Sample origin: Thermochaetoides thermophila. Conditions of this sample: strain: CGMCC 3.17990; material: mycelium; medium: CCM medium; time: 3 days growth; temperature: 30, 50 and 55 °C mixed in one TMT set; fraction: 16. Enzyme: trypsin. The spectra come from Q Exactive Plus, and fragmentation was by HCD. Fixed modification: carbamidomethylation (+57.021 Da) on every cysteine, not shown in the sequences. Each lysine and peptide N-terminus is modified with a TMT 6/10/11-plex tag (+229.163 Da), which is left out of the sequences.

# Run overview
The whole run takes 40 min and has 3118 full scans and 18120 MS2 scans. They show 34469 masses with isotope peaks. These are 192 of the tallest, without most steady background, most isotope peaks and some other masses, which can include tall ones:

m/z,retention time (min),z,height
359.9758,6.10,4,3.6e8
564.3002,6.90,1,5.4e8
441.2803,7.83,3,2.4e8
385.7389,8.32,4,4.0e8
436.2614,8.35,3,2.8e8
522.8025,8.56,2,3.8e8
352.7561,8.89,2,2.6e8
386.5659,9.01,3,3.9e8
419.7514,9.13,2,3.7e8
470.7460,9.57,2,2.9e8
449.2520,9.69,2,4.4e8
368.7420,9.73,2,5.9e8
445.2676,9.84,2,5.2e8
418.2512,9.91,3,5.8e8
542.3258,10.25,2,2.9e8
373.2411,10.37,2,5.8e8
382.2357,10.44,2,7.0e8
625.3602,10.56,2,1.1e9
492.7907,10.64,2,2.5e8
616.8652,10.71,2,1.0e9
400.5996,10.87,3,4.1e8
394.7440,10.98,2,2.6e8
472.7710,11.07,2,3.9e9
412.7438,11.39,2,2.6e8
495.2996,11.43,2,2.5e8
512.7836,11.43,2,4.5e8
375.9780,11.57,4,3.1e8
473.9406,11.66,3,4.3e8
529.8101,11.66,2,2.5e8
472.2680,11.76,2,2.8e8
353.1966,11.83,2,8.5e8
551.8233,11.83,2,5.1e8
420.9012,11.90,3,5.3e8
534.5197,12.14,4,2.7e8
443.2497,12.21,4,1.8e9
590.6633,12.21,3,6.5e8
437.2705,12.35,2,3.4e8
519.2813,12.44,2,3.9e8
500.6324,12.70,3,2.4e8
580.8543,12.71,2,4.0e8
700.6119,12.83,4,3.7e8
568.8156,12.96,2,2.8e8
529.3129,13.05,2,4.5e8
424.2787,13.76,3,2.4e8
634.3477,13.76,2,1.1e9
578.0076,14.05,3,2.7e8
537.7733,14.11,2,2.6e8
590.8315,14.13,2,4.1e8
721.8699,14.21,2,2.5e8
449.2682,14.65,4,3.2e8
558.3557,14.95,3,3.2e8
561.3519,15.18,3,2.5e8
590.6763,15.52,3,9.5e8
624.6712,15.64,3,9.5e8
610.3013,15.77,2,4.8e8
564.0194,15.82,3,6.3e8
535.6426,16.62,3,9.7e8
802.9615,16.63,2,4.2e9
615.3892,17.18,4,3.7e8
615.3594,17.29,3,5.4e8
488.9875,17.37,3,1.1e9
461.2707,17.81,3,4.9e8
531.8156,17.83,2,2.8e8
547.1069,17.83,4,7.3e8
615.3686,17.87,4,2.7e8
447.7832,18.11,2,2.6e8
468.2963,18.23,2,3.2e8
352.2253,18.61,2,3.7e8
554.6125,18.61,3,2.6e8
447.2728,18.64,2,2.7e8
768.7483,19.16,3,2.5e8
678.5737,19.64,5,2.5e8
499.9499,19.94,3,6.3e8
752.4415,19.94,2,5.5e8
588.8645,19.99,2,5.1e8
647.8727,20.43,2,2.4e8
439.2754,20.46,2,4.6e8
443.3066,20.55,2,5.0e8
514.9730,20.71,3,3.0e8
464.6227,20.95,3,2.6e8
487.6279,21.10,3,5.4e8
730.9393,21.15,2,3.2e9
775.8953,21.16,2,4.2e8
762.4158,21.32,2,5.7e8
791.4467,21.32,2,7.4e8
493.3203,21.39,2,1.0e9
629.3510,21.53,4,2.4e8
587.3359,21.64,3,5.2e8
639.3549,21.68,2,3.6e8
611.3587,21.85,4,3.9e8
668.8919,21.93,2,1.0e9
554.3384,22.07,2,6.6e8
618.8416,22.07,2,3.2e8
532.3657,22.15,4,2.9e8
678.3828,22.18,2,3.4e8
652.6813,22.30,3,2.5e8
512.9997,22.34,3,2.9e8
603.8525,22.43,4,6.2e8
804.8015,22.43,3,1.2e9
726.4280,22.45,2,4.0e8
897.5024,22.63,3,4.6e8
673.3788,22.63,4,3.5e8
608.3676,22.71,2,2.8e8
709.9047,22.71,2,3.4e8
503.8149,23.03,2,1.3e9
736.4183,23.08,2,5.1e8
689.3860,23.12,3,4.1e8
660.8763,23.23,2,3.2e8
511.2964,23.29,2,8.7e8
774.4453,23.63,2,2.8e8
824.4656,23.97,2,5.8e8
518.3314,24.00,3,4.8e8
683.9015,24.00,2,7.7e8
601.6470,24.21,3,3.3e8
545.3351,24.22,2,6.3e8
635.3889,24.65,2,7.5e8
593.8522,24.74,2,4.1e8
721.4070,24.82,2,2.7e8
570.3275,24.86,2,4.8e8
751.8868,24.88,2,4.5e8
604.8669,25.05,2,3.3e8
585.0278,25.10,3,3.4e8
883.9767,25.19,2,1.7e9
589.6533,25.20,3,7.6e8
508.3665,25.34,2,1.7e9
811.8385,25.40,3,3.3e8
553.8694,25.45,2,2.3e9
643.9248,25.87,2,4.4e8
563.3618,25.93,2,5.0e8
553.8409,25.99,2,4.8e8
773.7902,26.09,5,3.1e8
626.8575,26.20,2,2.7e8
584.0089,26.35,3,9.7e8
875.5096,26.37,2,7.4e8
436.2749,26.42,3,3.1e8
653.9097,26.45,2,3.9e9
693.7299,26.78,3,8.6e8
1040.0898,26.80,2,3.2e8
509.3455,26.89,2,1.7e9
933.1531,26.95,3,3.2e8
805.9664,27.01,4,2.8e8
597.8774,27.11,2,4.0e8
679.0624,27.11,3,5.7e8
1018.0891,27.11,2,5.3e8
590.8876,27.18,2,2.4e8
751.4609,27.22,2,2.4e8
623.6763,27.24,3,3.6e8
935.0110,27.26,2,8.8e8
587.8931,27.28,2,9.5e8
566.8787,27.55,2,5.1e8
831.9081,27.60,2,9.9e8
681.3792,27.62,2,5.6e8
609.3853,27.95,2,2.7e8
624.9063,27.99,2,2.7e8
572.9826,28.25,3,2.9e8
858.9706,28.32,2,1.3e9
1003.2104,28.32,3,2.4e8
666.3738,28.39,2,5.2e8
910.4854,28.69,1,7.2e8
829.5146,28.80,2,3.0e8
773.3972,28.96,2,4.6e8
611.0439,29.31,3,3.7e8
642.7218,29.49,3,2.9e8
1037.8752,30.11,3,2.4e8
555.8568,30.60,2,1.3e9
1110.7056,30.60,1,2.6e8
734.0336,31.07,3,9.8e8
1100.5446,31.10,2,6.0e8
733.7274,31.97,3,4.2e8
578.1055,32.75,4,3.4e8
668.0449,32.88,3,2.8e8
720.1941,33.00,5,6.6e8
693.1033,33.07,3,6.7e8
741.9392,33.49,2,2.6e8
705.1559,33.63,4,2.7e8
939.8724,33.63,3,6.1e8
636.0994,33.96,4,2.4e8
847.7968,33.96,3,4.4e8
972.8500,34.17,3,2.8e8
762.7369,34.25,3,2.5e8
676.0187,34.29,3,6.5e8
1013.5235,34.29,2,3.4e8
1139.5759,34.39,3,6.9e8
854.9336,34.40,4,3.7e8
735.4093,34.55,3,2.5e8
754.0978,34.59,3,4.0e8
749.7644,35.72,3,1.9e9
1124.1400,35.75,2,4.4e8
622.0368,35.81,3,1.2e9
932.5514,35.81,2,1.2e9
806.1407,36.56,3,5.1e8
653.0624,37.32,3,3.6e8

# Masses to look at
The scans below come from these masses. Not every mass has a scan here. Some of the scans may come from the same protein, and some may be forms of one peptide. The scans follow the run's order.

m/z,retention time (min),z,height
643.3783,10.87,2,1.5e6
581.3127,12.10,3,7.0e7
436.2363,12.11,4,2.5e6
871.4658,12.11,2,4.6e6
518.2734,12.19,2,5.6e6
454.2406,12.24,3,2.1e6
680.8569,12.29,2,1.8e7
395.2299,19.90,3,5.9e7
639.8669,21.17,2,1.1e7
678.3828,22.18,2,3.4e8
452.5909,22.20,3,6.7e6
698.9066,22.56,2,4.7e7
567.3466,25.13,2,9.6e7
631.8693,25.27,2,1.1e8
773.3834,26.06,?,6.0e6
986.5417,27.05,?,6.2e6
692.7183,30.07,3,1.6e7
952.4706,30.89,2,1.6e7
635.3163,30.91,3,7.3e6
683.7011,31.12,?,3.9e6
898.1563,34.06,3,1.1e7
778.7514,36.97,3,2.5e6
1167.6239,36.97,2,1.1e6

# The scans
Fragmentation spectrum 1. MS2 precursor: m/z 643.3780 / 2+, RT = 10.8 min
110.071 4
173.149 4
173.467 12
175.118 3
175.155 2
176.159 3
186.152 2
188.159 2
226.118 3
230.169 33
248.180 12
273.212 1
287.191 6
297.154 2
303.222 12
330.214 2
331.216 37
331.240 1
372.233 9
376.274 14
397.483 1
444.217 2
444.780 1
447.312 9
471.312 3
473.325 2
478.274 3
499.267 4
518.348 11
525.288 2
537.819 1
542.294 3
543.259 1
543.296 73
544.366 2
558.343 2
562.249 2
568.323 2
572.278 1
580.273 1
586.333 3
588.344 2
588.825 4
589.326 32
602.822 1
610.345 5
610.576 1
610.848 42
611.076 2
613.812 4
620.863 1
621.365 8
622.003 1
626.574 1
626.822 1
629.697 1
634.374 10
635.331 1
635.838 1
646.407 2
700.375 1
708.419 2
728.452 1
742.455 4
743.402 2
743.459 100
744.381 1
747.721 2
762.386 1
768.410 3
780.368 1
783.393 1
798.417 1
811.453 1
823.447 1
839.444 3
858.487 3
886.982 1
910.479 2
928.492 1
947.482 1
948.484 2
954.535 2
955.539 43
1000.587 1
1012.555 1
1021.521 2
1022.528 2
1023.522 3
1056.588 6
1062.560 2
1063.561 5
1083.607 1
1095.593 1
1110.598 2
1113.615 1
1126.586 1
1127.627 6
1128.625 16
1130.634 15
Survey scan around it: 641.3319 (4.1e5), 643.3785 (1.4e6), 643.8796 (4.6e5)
Potential peptides: {"TPDPQAAK": "confident"}
Interpreted peaks: y1 at 376.274 | y2 at 447.312 | y3 at 518.348 | y4 at 646.407 | y5 at 743.459 | y5^2+ at 372.233 | y6 at 858.487 | y7 at 955.539 | y7^2+ at 478.274 | b1 at 331.216 | b3 at 543.296 | b5 at 768.410 | b6 at 839.444 | b7 at 910.479 | b3-18 at 525.288 | a1 at 303.222 | a6 at 811.453 | precursor-18^2+ at 634.374 | int(PQ) at 226.118 | int(PQA) at 297.154 | int(PDPQAA) at 580.273 | cleaved tag at 230.169

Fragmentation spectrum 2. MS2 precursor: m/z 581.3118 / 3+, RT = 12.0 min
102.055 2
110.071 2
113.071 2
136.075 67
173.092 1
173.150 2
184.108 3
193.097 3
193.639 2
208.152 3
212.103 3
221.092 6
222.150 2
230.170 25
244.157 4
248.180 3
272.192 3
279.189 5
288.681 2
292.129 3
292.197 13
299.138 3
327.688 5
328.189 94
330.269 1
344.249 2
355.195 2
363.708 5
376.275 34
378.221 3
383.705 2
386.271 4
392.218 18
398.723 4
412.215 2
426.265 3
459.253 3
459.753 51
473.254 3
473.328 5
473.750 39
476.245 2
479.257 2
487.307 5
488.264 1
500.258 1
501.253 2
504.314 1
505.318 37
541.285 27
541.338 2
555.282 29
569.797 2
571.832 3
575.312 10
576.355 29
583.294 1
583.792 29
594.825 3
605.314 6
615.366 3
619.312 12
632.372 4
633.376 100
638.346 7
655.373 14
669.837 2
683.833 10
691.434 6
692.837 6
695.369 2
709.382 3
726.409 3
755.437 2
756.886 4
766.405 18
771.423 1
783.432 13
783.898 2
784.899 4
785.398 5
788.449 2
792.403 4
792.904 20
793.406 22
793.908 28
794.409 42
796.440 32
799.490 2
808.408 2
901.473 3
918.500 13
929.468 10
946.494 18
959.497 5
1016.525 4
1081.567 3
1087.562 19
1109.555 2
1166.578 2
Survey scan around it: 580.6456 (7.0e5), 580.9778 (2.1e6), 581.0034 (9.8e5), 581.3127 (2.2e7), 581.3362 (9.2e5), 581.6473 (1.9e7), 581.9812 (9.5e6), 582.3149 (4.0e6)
Potential peptides: {"RGPDAGYYGAEK": "confident"}
Interpreted peaks: y1 at 376.275 | y2 at 505.318 | y3 at 576.355 | y3^2+ at 288.681 | y4 at 633.376 | y5 at 796.440 | y5^2+ at 398.723 | y6 at 959.497 | y7 at 1016.525 | y8 at 1087.562 | b1 at 386.271 | b1^2+ at 193.639 | b2^2+ at 222.150 | b4 at 655.373 | b4^2+ at 328.189 | b5 at 726.409 | b5^2+ at 363.708 | b6 at 783.432 | b6^2+ at 392.218 | b7 at 946.494 | b7^2+ at 473.750 | b8 at 1109.555 | b8^2+ at 555.282 | b9 at 1166.578 | b9^2+ at 583.792 | b10^2+ at 619.312 | b11^2+ at 683.833 | y2-18 at 487.307 | y2-18^2+ at 244.157 | y4-18 at 615.366 | y7-17^2+ at 500.258 | b2-17 at 426.265 | b4-17 at 638.346 | b5-17 at 709.382 | b5-17^2+ at 355.195 | b6-17 at 766.405 | b6-17^2+ at 383.705 | b7-17 at 929.468 | a6 at 755.437 | a7 at 918.500 | a8 at 1081.567 | precursor-18^3+ at 575.312 | int(GY-28) at 193.097 | int(GY) at 221.092 | int(AGY) at 292.129 | imm. E at 102.055 | imm. Y at 136.075 | cleaved tag at 230.170

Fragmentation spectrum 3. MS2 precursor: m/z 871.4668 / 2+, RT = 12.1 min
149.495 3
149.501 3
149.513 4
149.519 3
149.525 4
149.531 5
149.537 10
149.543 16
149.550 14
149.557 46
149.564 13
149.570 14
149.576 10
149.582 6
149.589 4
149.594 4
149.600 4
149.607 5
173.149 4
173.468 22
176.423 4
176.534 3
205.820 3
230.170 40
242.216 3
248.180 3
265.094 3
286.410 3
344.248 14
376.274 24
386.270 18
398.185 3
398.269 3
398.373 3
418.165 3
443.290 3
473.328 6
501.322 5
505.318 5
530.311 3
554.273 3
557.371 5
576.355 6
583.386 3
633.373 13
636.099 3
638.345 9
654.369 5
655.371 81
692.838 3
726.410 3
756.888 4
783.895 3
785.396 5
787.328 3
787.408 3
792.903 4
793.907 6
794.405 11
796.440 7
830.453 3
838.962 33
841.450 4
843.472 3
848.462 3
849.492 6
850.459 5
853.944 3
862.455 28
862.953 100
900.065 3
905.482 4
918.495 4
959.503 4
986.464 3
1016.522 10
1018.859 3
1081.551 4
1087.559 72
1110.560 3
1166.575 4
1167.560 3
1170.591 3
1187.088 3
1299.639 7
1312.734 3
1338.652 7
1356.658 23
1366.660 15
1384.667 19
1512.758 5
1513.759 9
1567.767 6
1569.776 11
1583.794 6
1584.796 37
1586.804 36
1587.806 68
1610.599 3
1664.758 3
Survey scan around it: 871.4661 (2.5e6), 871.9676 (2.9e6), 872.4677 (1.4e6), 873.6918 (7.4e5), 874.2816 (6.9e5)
The same neutral mass as scan 2, at another charge and at about the same time. Shared peaks include that scan's y1, y2, y3, y4, y5, y6, y7 and y8.
Potential peptides: {"RGPDAGYYGAEK": "confident"}
Interpreted peaks: y1 at 376.274 | y2 at 505.318 | y3 at 576.355 | y4 at 633.373 | y5 at 796.440 | y6 at 959.503 | y7 at 1016.522 | y8 at 1087.559 | y10 at 1299.639 | y11 at 1356.658 | b1 at 386.270 | b2 at 443.290 | b4 at 655.371 | b5 at 726.410 | b9 at 1166.575 | b11 at 1366.660 | y11-18 at 1338.652 | b4-17 at 638.345 | precursor-18^2+ at 862.455 | precursor-17^2+ at 862.953 | cleaved tag at 230.170

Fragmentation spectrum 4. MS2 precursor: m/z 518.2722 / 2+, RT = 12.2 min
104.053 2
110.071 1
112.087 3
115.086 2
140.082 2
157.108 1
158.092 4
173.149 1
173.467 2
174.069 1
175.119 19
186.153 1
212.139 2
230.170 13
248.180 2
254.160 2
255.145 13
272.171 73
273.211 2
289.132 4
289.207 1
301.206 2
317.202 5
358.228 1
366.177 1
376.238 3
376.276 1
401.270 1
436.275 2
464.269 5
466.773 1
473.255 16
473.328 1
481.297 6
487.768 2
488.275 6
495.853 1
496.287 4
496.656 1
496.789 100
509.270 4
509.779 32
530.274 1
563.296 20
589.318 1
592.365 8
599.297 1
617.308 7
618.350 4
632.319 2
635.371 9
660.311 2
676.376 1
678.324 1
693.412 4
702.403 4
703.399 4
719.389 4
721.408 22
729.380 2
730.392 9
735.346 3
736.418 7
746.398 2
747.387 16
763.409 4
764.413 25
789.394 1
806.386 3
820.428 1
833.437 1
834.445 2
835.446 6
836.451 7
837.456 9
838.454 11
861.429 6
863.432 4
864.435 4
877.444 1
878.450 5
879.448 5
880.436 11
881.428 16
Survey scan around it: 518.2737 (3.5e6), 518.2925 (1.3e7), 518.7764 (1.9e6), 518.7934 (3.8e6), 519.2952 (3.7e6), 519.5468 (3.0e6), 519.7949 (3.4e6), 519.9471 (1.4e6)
Potential peptides: {"AGN[+0.9840]GSLMR": "probable"}
Interpreted peaks: y1 at 175.119 | y5 at 563.296 | y6 at 678.324 | y7 at 735.346 | b1 at 301.206 | b2 at 358.228 | b3 at 473.255 | b4 at 530.274 | b5 at 617.308 | b6 at 730.392 | b7 at 861.429 | y1-18 at 157.108 | y1-17 at 158.092 | y2-17 at 289.132 | y6-18 at 660.311 | b5-18 at 599.297 | a1 at 273.211 | a7 at 833.437 | precursor-18^2+ at 509.270 | imm. M at 104.053 | imm. R-17 at 112.087 | cleaved tag at 230.170

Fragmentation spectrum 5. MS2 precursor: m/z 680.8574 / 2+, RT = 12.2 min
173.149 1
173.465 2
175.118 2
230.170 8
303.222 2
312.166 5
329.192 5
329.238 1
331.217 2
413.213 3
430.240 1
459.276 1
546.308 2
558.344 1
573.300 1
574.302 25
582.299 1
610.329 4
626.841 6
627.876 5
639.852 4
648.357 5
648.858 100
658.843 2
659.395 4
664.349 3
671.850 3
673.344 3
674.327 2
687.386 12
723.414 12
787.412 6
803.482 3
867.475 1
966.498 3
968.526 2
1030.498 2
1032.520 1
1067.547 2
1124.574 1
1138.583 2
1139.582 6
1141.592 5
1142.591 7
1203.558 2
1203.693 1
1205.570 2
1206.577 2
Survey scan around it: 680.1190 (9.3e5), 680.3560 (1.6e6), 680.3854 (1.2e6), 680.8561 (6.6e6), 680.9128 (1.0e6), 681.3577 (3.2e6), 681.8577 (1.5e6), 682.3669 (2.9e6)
Potential peptides: {"TGADIPM[+15.9949]TPGR": "confident"}
Interpreted peaks: y1 at 175.118 | y3 at 329.192 | y4 at 430.240 | y6 at 674.327 | y7 at 787.412 | y10 at 1030.498 | b1 at 331.217 | b3 at 459.276 | b4 at 574.302 | b5 at 687.386 | b8 at 1032.520 | y3-17 at 312.166 | y4-17 at 413.213 | y6-64 at 610.329 | y7-64 at 723.414 | y10-64 at 966.498 | b7-64 at 867.475 | b8-64 at 968.526 | a1 at 303.222 | a4 at 546.308 | a5 at 659.395 | precursor-64^2+ at 648.858 | precursor-18^2+ at 671.850 | cleaved tag at 230.170

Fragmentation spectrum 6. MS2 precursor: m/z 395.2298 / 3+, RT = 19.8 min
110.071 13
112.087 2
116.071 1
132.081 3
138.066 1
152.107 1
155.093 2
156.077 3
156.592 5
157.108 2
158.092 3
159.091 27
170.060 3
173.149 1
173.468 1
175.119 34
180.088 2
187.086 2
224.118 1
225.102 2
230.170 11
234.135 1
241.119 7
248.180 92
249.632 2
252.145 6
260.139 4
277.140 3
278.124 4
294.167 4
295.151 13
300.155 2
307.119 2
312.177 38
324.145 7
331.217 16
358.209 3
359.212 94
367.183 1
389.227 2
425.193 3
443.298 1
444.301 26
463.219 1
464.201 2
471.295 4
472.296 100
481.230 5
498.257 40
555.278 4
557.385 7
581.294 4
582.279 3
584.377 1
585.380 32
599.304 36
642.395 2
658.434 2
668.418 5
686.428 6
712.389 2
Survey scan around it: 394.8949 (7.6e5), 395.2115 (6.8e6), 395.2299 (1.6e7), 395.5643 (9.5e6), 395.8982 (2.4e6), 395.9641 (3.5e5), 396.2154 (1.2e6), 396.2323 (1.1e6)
Potential peptides: {"ELLTWHR": "confident"}
Interpreted peaks: y1 at 175.119 | y2 at 312.177 | y2^2+ at 156.592 | y3 at 498.257 | y3^2+ at 249.632 | y4 at 599.304 | y4^2+ at 300.155 | y5 at 712.389 | b1 at 359.212 | b2 at 472.296 | b3 at 585.380 | b4 at 686.428 | y1-18 at 157.108 | y1-17 at 158.092 | y2-18 at 294.167 | y2-17 at 295.151 | y3-17 at 481.230 | y3-17^2+ at 241.119 | y4-18 at 581.294 | y4-17 at 582.279 | b4-18 at 668.418 | a1 at 331.217 | a2 at 444.301 | a3 at 557.385 | a4 at 658.434 | precursor-18^3+ at 389.227 | int(WH) at 324.145 | int(TWH) at 425.193 | imm. H at 110.071 | imm. R-17 at 112.087 | imm. W at 159.091 | cleaved tag at 230.170

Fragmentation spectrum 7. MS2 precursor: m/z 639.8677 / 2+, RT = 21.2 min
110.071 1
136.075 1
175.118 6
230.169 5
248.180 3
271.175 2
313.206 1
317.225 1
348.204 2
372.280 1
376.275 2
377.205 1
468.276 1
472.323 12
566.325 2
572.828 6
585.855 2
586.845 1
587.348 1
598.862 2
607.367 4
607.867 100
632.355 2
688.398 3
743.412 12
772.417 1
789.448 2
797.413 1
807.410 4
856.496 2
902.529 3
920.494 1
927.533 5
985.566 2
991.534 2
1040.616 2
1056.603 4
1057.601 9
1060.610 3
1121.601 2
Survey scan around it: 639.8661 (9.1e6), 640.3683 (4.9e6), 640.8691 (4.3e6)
Potential peptides: {"M[+15.9949]LTTDLALR": "confident"}
Interpreted peaks: y1 at 175.118 | y4 at 472.323 | y5 at 587.348 | y6 at 688.398 | y7 at 789.448 | y8 at 902.529 | b1 at 377.205 | b5 at 807.410 | b6 at 920.494 | b7 at 991.534 | y2-17 at 271.175 | y7-17 at 772.417 | b5-64 at 743.412 | b6-64 at 856.496 | b7-64 at 927.533 | b8-64 at 1040.616 | precursor-64^2+ at 607.867 | cleaved tag at 230.169

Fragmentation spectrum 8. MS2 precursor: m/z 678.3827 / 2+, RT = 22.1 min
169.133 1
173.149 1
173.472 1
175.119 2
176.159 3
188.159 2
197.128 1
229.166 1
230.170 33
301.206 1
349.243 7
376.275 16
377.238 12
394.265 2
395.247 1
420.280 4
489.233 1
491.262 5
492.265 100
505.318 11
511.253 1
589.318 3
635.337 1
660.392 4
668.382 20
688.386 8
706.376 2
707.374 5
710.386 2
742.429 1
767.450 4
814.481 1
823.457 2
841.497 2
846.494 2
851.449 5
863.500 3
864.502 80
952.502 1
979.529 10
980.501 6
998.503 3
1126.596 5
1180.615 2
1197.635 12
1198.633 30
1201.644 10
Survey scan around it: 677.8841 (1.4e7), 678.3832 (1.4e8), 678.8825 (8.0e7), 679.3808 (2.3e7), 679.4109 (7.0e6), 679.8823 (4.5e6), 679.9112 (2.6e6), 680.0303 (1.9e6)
Potential peptides: {"FDPVYEK": "confident"}
Interpreted peaks: y1 at 376.275 | y2 at 505.318 | y3 at 668.382 | y4 at 767.450 | y5 at 864.502 | y6 at 979.529 | b1 at 377.238 | b2 at 492.265 | b3 at 589.318 | b4 at 688.386 | b5 at 851.449 | y5-18 at 846.494 | a1 at 349.243 | a4 at 660.392 | a5 at 823.457 | int(PV-28) at 169.133 | int(PV) at 197.128 | int(PVYE) at 489.233 | cleaved tag at 230.170

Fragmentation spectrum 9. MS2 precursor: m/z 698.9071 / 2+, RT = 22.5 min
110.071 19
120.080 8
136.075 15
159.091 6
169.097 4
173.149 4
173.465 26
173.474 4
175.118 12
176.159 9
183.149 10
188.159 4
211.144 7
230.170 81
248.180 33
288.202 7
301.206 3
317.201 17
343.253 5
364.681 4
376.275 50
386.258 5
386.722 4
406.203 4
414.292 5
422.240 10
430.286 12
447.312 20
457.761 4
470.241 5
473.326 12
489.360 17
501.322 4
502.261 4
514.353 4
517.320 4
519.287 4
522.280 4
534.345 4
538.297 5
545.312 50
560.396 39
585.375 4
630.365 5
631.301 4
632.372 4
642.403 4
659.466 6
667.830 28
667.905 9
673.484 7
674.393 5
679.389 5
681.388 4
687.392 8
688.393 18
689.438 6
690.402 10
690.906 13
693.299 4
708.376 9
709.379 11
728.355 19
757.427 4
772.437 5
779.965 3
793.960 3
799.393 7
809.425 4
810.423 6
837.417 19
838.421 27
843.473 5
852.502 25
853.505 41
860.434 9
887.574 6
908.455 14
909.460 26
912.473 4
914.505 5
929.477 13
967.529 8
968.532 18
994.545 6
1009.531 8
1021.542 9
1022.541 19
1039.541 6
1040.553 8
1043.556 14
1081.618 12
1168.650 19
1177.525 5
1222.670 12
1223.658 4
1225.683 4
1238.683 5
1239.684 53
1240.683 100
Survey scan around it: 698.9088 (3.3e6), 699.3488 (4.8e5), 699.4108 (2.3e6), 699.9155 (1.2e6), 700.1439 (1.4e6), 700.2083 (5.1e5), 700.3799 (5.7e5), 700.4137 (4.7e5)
Potential peptides: {"SLDYEALK": "confident"}
Interpreted peaks: y1 at 376.275 | y2 at 489.360 | y3 at 560.396 | y4 at 689.438 | y5 at 852.502 | y6 at 967.529 | b1 at 317.201 | b2 at 430.286 | b3 at 545.312 | b4 at 708.376 | b5 at 837.417 | b6 at 908.455 | b7 at 1021.542 | a3 at 517.320 | a5 at 809.425 | imm. Y at 136.075 | cleaved tag at 230.170

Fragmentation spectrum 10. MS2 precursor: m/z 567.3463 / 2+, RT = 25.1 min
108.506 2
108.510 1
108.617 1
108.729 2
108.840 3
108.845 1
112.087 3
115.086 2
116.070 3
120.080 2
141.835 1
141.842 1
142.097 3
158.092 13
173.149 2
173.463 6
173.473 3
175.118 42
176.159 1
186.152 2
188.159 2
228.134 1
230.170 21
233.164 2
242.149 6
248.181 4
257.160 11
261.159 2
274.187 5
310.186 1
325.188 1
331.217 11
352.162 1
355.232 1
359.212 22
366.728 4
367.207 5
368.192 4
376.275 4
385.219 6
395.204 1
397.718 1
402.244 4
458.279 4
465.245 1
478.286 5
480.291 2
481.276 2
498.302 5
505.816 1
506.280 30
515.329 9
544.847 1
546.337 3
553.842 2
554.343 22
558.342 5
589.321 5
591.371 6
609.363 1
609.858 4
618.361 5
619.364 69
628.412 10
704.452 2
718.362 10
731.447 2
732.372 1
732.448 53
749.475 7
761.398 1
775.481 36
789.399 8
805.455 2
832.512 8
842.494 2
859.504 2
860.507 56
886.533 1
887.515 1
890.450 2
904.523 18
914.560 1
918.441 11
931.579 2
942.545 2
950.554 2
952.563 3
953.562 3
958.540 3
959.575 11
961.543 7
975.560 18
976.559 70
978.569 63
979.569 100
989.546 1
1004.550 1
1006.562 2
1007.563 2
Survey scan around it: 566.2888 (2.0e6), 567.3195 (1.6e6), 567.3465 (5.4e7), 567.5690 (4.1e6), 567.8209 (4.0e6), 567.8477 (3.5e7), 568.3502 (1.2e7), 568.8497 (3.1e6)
Potential peptides: {"EFILQVR": "confident"}
Interpreted peaks: y1 at 175.118 | y2 at 274.187 | y3 at 402.244 | y4 at 515.329 | y5 at 628.412 | y6 at 775.481 | b1 at 359.212 | b2 at 506.280 | b3 at 619.364 | b4 at 732.448 | b5 at 860.507 | b6 at 959.575 | y1-17 at 158.092 | y2-17 at 257.160 | y3-17 at 385.219 | y4-17 at 498.302 | b5-18 at 842.494 | b6-17 at 942.545 | a1 at 331.217 | a2 at 478.286 | a3 at 591.371 | a4 at 704.452 | a5 at 832.512 | a6 at 931.579 | precursor-18^2+ at 558.342 | int(QV) at 228.134 | int(FI-28) at 233.164 | int(LQ) at 242.149 | int(FI) at 261.159 | int(ILQ) at 355.232 | imm. R-17 at 112.087 | imm. F at 120.080 | cleaved tag at 230.170

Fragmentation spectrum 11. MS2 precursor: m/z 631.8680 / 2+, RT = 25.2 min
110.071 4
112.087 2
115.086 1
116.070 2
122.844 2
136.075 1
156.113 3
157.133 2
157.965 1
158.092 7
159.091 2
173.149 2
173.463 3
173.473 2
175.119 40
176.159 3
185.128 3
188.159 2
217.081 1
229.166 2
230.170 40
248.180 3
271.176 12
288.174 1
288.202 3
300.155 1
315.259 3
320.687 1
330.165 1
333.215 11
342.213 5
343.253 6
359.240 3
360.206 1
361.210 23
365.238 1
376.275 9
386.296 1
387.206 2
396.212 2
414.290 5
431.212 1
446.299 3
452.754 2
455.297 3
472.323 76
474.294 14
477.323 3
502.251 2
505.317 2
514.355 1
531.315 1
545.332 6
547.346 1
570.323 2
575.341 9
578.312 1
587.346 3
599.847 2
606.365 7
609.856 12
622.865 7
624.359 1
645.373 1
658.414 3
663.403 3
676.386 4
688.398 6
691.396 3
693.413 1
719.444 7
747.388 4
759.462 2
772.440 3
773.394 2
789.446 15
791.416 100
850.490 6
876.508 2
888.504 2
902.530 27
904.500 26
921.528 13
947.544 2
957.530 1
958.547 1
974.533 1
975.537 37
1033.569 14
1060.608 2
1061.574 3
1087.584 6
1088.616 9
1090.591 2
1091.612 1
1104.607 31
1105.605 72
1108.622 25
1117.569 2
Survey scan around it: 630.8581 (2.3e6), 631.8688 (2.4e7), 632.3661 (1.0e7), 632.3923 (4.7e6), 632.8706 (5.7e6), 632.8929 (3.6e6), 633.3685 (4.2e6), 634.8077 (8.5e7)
Compared with scan 7, this peptide measures about 16.00 Da lighter. Recurring here: that scan's y1, y4, y5, y6, y7 and y8. Moved by the same mass: scan 7's b1 to 361.210, b5 to 791.416, b6 to 904.500, b7 to 975.537.
Potential peptides: {"MLTTDLALR": "confident"}
Interpreted peaks: y1 at 175.119 | y2 at 288.202 | y3 at 359.240 | y4 at 472.323 | y5 at 587.346 | y6 at 688.398 | y7 at 789.446 | y8 at 902.530 | b1 at 361.210 | b2 at 474.294 | b3 at 575.341 | b4 at 676.386 | b5 at 791.416 | b6 at 904.500 | b7 at 975.537 | b8 at 1088.616 | y1-17 at 158.092 | y2-17 at 271.176 | y3-17 at 342.213 | y4-17 at 455.297 | y5-17 at 570.323 | b7-18 at 957.530 | a1 at 333.215 | a2 at 446.299 | a3 at 547.346 | a6 at 876.508 | a7 at 947.544 | precursor-18^2+ at 622.865 | int(LA-28) at 157.133 | int(LA) at 185.128 | int(TD) at 217.081 | int(DLA) at 300.155 | int(TDL) at 330.165 | int(LTTD) at 431.212 | imm. R-17 at 112.087 | cleaved tag at 230.170
Apparently also in the isolation window: LAMLTEK, charge 2, m/z 632.39; its peaks: y1 at 376.275 | b2 at 414.290 | y2 at 505.317 | b3 at 545.332 | y3 at 606.365 | b4 at 658.414 | y4 at 719.444 | b5 at 759.462 | y5 at 850.490 | b6 at 888.504 | y6 at 921.528

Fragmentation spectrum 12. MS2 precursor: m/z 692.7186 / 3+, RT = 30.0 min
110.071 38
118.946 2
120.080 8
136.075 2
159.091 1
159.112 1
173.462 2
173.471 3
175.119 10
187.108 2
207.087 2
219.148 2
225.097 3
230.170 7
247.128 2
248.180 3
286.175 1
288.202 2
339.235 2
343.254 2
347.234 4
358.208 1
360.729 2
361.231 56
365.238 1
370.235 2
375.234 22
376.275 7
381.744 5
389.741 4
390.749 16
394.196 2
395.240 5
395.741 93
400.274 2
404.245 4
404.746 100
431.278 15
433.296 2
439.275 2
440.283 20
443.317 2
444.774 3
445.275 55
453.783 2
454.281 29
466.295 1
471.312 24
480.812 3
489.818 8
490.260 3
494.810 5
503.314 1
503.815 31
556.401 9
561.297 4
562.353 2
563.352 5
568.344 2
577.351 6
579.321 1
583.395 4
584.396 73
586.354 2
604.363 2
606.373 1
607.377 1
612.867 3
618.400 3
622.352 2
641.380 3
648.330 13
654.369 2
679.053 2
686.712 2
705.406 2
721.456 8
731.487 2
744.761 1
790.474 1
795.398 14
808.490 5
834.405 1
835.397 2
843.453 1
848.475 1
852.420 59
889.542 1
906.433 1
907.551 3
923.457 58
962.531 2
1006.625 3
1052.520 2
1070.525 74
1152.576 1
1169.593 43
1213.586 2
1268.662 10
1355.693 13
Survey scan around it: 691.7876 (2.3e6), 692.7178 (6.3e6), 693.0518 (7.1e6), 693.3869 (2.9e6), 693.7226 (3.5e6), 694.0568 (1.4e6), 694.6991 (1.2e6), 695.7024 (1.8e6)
Potential peptides: {"IGAIHSVVFAGFSADSLR": "confident"}
Interpreted peaks: y1 at 175.119 | y2 at 288.202 | y3 at 375.234 | y4 at 490.260 | y5 at 561.297 | y6 at 648.330 | y7 at 795.398 | y8 at 852.420 | y9 at 923.457 | y10 at 1070.525 | y11 at 1169.593 | y12 at 1268.662 | y13 at 1355.693 | b1 at 343.254 | b2 at 400.274 | b3 at 471.312 | b4 at 584.396 | b5 at 721.456 | b5^2+ at 361.231 | b6 at 808.490 | b6^2+ at 404.746 | b7 at 907.551 | b7^2+ at 454.281 | b8 at 1006.625 | b8^2+ at 503.815 | b9^2+ at 577.351 | b10^2+ at 612.867 | b11^2+ at 641.380 | y3-17 at 358.208 | y8-18 at 834.405 | y8-17 at 835.397 | y9-17 at 906.433 | y10-18 at 1052.520 | y11-17 at 1152.576 | b6-18 at 790.474 | b6-18^2+ at 395.741 | b7-18 at 889.542 | b7-18^2+ at 445.275 | b8-18^2+ at 494.810 | b9-18^2+ at 568.344 | a3 at 443.317 | a4 at 556.401 | precursor-18^3+ at 686.712 | int(SV-28) at 159.112 | int(SV) at 187.108 | int(HS-18) at 207.087 | int(HS) at 225.097 | int(SVV) at 286.175 | imm. H at 110.071 | imm. F at 120.080 | cleaved tag at 230.170

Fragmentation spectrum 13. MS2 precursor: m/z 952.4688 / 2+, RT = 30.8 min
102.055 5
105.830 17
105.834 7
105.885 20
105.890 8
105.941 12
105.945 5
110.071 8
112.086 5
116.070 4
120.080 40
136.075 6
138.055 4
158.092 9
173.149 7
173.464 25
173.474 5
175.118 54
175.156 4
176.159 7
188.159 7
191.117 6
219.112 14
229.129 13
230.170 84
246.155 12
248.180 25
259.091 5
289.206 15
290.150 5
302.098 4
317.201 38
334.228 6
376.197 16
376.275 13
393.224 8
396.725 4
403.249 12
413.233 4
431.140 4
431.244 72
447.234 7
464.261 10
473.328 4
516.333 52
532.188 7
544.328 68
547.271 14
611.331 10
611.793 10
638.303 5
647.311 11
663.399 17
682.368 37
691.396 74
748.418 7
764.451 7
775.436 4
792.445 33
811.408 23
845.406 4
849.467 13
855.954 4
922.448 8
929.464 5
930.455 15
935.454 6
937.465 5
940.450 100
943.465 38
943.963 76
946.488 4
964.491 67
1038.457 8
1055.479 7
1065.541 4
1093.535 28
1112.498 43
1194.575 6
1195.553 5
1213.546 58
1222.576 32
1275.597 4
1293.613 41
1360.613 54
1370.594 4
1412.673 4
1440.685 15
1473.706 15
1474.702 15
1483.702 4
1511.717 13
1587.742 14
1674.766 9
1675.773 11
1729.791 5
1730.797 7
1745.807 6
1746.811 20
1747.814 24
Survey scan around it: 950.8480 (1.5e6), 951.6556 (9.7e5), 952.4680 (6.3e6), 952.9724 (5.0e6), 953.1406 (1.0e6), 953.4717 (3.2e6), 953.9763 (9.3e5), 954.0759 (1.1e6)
Potential peptides: {"SNLFTGDEEAFAFAR": "confident"}
Interpreted peaks: y1 at 175.118 | y2 at 246.155 | y3 at 393.224 | y4 at 464.261 | y5 at 611.331 | y6 at 682.368 | y7 at 811.408 | y8 at 940.450 | y9 at 1055.479 | y10 at 1112.498 | y11 at 1213.546 | y12 at 1360.613 | y13 at 1473.706 | y14 at 1587.742 | b1 at 317.201 | b2 at 431.244 | b3 at 544.328 | b4 at 691.396 | b5 at 792.445 | b6 at 849.467 | b7 at 964.491 | b8 at 1093.535 | b9 at 1222.576 | b10 at 1293.613 | b11 at 1440.685 | b12 at 1511.717 | y1-17 at 158.092 | y2-17 at 229.129 | y3-17 at 376.197 | y4-17 at 447.234 | y8-18 at 922.448 | y9-17 at 1038.457 | b2-18 at 413.233 | b7-18 at 946.488 | b10-18 at 1275.597 | a1 at 289.206 | a2 at 403.249 | a3 at 516.333 | a4 at 663.399 | a5 at 764.451 | a8 at 1065.541 | a9 at 1194.575 | precursor-18^2+ at 943.465 | precursor-17^2+ at 943.963 | int(AF-28) at 191.117 | int(AF) at 219.112 | int(EE) at 259.091 | int(AFA) at 290.150 | int(GDE) at 302.098 | int(GDEE) at 431.140 | imm. E at 102.055 | imm. R-17 at 112.086 | imm. F at 120.080 | cleaved tag at 230.170 | y13 iso1 at 1474.702

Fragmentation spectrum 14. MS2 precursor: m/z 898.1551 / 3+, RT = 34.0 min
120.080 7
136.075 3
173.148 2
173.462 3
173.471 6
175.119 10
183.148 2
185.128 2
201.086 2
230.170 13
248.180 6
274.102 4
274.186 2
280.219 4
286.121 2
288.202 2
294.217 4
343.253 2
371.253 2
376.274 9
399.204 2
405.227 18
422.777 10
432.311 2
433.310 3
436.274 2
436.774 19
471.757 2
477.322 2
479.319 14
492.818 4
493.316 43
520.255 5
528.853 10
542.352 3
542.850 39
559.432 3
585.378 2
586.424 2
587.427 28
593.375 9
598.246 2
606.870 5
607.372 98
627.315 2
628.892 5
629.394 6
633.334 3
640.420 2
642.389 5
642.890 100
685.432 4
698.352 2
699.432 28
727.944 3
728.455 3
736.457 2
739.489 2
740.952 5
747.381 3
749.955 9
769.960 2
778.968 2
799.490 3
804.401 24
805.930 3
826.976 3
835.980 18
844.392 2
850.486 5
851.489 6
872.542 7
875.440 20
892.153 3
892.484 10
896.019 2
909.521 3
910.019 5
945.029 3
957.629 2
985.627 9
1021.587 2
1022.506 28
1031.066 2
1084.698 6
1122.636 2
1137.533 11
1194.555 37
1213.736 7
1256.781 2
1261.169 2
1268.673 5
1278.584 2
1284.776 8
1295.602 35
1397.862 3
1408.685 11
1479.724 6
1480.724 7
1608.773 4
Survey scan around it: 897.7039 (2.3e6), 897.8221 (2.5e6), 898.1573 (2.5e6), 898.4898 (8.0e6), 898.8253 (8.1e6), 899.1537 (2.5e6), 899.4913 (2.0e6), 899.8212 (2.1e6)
Potential peptides: {"KPGMLVEALTGDFAGNLDMVR": "confident"}
Interpreted peaks: y1 at 175.119 | y2 at 274.186 | y3 at 405.227 | y4 at 520.255 | y5 at 633.334 | y6 at 747.381 | y7 at 804.401 | y8 at 875.440 | y9 at 1022.506 | y10 at 1137.533 | y11 at 1194.555 | y12 at 1295.602 | y13 at 1408.685 | y14 at 1479.724 | y15 at 1608.773 | b1 at 587.427 | b1^2+ at 294.217 | b3^2+ at 371.253 | b4 at 872.542 | b4^2+ at 436.774 | b5 at 985.627 | b5^2+ at 493.316 | b6 at 1084.698 | b6^2+ at 542.850 | b7 at 1213.736 | b7^2+ at 607.372 | b8 at 1284.776 | b8^2+ at 642.890 | b9 at 1397.862 | b9^2+ at 699.432 | b10^2+ at 749.955 | b12^2+ at 835.980 | b13^2+ at 909.521 | b14^2+ at 945.029 | y12-17 at 1278.584 | b10-18^2+ at 740.952 | b11-17^2+ at 769.960 | b12-18^2+ at 826.976 | a1 at 559.432 | a5 at 957.629 | a8 at 1256.781 | precursor-18^3+ at 892.153 | precursor-17^3+ at 892.484 | int(AL) at 185.128 | int(EA) at 201.086 | int(TGD) at 274.102 | int(PGM) at 286.121 | int(PGML) at 399.204 | int(PGMLVE) at 627.315 | imm. F at 120.080 | cleaved tag at 230.170 | b13^2+ iso1 at 910.019 | y14 iso1 at 1480.724

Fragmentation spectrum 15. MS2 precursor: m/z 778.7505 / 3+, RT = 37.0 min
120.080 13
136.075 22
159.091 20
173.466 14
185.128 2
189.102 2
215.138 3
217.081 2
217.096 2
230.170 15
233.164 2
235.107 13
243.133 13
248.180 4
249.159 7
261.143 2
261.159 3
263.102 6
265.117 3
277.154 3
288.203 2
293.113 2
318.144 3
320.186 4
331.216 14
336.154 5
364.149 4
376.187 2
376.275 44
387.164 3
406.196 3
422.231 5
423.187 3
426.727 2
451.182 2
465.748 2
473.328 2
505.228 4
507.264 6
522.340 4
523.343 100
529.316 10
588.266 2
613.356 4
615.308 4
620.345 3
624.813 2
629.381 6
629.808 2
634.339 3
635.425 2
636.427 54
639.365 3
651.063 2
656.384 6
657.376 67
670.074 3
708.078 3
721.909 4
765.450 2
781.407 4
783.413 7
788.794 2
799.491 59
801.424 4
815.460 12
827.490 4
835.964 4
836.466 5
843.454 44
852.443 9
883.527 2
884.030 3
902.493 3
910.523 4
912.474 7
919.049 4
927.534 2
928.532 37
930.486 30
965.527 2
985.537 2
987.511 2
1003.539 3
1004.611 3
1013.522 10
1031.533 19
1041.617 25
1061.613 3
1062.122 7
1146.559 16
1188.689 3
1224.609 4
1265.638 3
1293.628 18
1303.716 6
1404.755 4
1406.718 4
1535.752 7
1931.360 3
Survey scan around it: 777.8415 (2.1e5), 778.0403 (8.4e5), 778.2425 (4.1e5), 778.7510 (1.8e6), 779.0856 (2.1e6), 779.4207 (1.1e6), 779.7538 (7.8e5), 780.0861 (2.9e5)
Potential peptides: {"TPTQWSTN[+0.9840]FLEYLFK": "confident"}
Interpreted peaks: y1 at 376.275 | y2 at 523.343 | y3 at 636.427 | y4 at 799.491 | y5 at 928.532 | y6 at 1041.617 | y7 at 1188.689 | y8 at 1303.716 | y9 at 1404.755 | b1 at 331.216 | b3 at 529.316 | b4 at 657.376 | b5 at 843.454 | b6 at 930.486 | b7 at 1031.533 | b8 at 1146.559 | b9 at 1293.628 | b10 at 1406.718 | b11 at 1535.752 | y5-18 at 910.523 | b4-18 at 639.365 | b6-18 at 912.474 | b7-18 at 1013.522 | a4 at 629.381 | a5 at 815.460 | a6 at 902.493 | a7 at 1003.539 | a9 at 1265.638 | int(LE-28) at 215.138 | int(TN[+0.9840]) at 217.081 | int(FL-28) at 233.164 | int(N[+0.9840]F-28) at 235.107 | int(LE) at 243.133 | int(YL-28) at 249.159 | int(FL) at 261.159 | int(N[+0.9840]F) at 263.102 | int(EY-28) at 265.117 | int(YL) at 277.154 | int(EY) at 293.113 | int(TN[+0.9840]F) at 364.149 | int(N[+0.9840]FL) at 376.187 | int(LEY) at 406.196 | int(STN[+0.9840]F) at 451.182 | int(N[+0.9840]FLE) at 505.228 | imm. F at 120.080 | imm. Y at 136.075 | imm. W at 159.091 | cleaved tag at 230.170

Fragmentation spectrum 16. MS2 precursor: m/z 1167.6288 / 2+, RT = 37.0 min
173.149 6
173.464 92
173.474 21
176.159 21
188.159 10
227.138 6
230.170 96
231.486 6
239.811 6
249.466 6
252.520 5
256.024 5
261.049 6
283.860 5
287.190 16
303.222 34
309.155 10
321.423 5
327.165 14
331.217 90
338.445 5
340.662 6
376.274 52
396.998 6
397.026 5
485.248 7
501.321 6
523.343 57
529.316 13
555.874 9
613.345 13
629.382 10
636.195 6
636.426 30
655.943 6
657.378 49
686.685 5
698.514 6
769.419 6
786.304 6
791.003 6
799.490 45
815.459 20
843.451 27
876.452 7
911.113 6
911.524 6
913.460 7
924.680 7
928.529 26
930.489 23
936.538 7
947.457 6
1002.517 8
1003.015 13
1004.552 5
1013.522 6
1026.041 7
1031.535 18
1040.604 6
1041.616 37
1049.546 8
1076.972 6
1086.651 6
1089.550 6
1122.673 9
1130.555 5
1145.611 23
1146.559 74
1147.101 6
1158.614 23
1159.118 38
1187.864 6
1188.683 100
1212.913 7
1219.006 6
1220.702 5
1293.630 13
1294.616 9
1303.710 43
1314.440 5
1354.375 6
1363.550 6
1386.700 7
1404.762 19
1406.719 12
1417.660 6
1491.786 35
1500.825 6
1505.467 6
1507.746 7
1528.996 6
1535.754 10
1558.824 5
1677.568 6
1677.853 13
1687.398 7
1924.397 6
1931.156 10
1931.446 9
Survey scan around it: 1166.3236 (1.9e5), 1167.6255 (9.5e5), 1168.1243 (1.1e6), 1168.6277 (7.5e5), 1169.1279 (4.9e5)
Same neutral mass as scan 15, at another charge and at about the same time. Recurring here: scan 15's y2, y3, y4, y5, y6, y7, y8 and y9.
Potential peptides: {"TPTQWSTN[+0.9840]FLEYLFK": "probable"}
Interpreted peaks: y1 at 376.274 | y2 at 523.343 | y3 at 636.426 | y4 at 799.490 | y5 at 928.529 | y6 at 1041.616 | y7 at 1188.683 | y8 at 1303.710 | y9 at 1404.762 | y10 at 1491.786 | y11 at 1677.853 | y14^2+ at 1002.517 | b1 at 331.217 | b3 at 529.316 | b4 at 657.378 | b5 at 843.451 | b6 at 930.489 | b7 at 1031.535 | b8 at 1146.559 | b9 at 1293.630 | b10 at 1406.719 | b11 at 1535.754 | b6-17 at 913.460 | b7-18 at 1013.522 | a1 at 303.222 | a3 at 501.321 | a4 at 629.382 | a5 at 815.459 | precursor-18^2+ at 1158.614 | precursor-17^2+ at 1159.118 | int(PTQ-18) at 309.155 | int(PTQ) at 327.165 | cleaved tag at 230.170 | y14^2+ iso1 at 1003.015

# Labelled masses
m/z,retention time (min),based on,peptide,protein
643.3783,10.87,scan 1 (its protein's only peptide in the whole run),TPDPQAAK,Uncharacterized protein (G0SE73) (rests on one peptide)
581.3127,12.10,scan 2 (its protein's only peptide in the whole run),RGPDAGYYGAEK,Aminomethyltransferase (G0S0G0) (rests on one peptide)
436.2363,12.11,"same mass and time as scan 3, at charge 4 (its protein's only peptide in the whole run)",RGPDAGYYGAEK,Aminomethyltransferase (G0S0G0) (rests on one peptide)
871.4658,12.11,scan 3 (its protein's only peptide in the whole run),RGPDAGYYGAEK,Aminomethyltransferase (G0S0G0) (rests on one peptide)
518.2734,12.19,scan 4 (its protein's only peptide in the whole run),AGN[+0.9840]GSLMR,ADP-ribosylhydrolase ARH3 (G0SG22) (rests on one peptide)
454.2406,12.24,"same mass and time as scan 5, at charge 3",TGADIPM[+15.9949]TPGR,Acetyl-coenzyme A synthetase (G0RZW2)
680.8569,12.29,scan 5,TGADIPM[+15.9949]TPGR,Acetyl-coenzyme A synthetase (G0RZW2)
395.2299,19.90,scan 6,ELLTWHR,Acetyl-coenzyme A synthetase (G0RZW2)
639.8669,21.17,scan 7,M[+15.9949]LTTDLALR,katG
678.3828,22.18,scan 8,FDPVYEK,katG
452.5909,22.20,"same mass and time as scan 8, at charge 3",FDPVYEK,katG
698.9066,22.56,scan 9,SLDYEALK,katG
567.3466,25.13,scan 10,EFILQVR,Acetyl-coenzyme A synthetase (G0RZW2)
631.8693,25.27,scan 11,MLTTDLALR,katG
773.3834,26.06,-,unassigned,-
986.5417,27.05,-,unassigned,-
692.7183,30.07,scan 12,IGAIHSVVFAGFSADSLR,Acetyl-coenzyme A synthetase (G0RZW2)
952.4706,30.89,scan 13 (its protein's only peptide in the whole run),SNLFTGDEEAFAFAR,Uncharacterized protein (G0S7A0) (rests on one peptide)
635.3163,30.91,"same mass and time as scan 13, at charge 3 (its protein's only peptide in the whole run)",SNLFTGDEEAFAFAR,Uncharacterized protein (G0S7A0) (rests on one peptide)
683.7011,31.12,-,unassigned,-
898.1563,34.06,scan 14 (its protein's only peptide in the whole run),KPGMLVEALTGDFAGNLDMVR,"Lipoyl synthase, mitochondrial (G0S1T9) (rests on one peptide)"
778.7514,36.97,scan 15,TPTQWSTN[+0.9840]FLEYLFK,katG
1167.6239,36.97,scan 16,TPTQWSTN[+0.9840]FLEYLFK,katG

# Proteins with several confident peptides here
- Scans 5, 6, 10 and 12: 4 peptides of Acetyl-coenzyme A synthetase (CTHT_0004420, G0RZW2, Chaetomium thermophilum). These scans cover residues 429-435, 538-555, 604-614 and 961-967 of its 1034 residues.
- Scans 7, 8, 9, 11, 15 and 16: 4 peptides of Catalase-peroxidase (katG, G0SFS6, Chaetomium thermophilum). These scans cover residues 53-60, 313-327 and 365-380 of its 723 residues.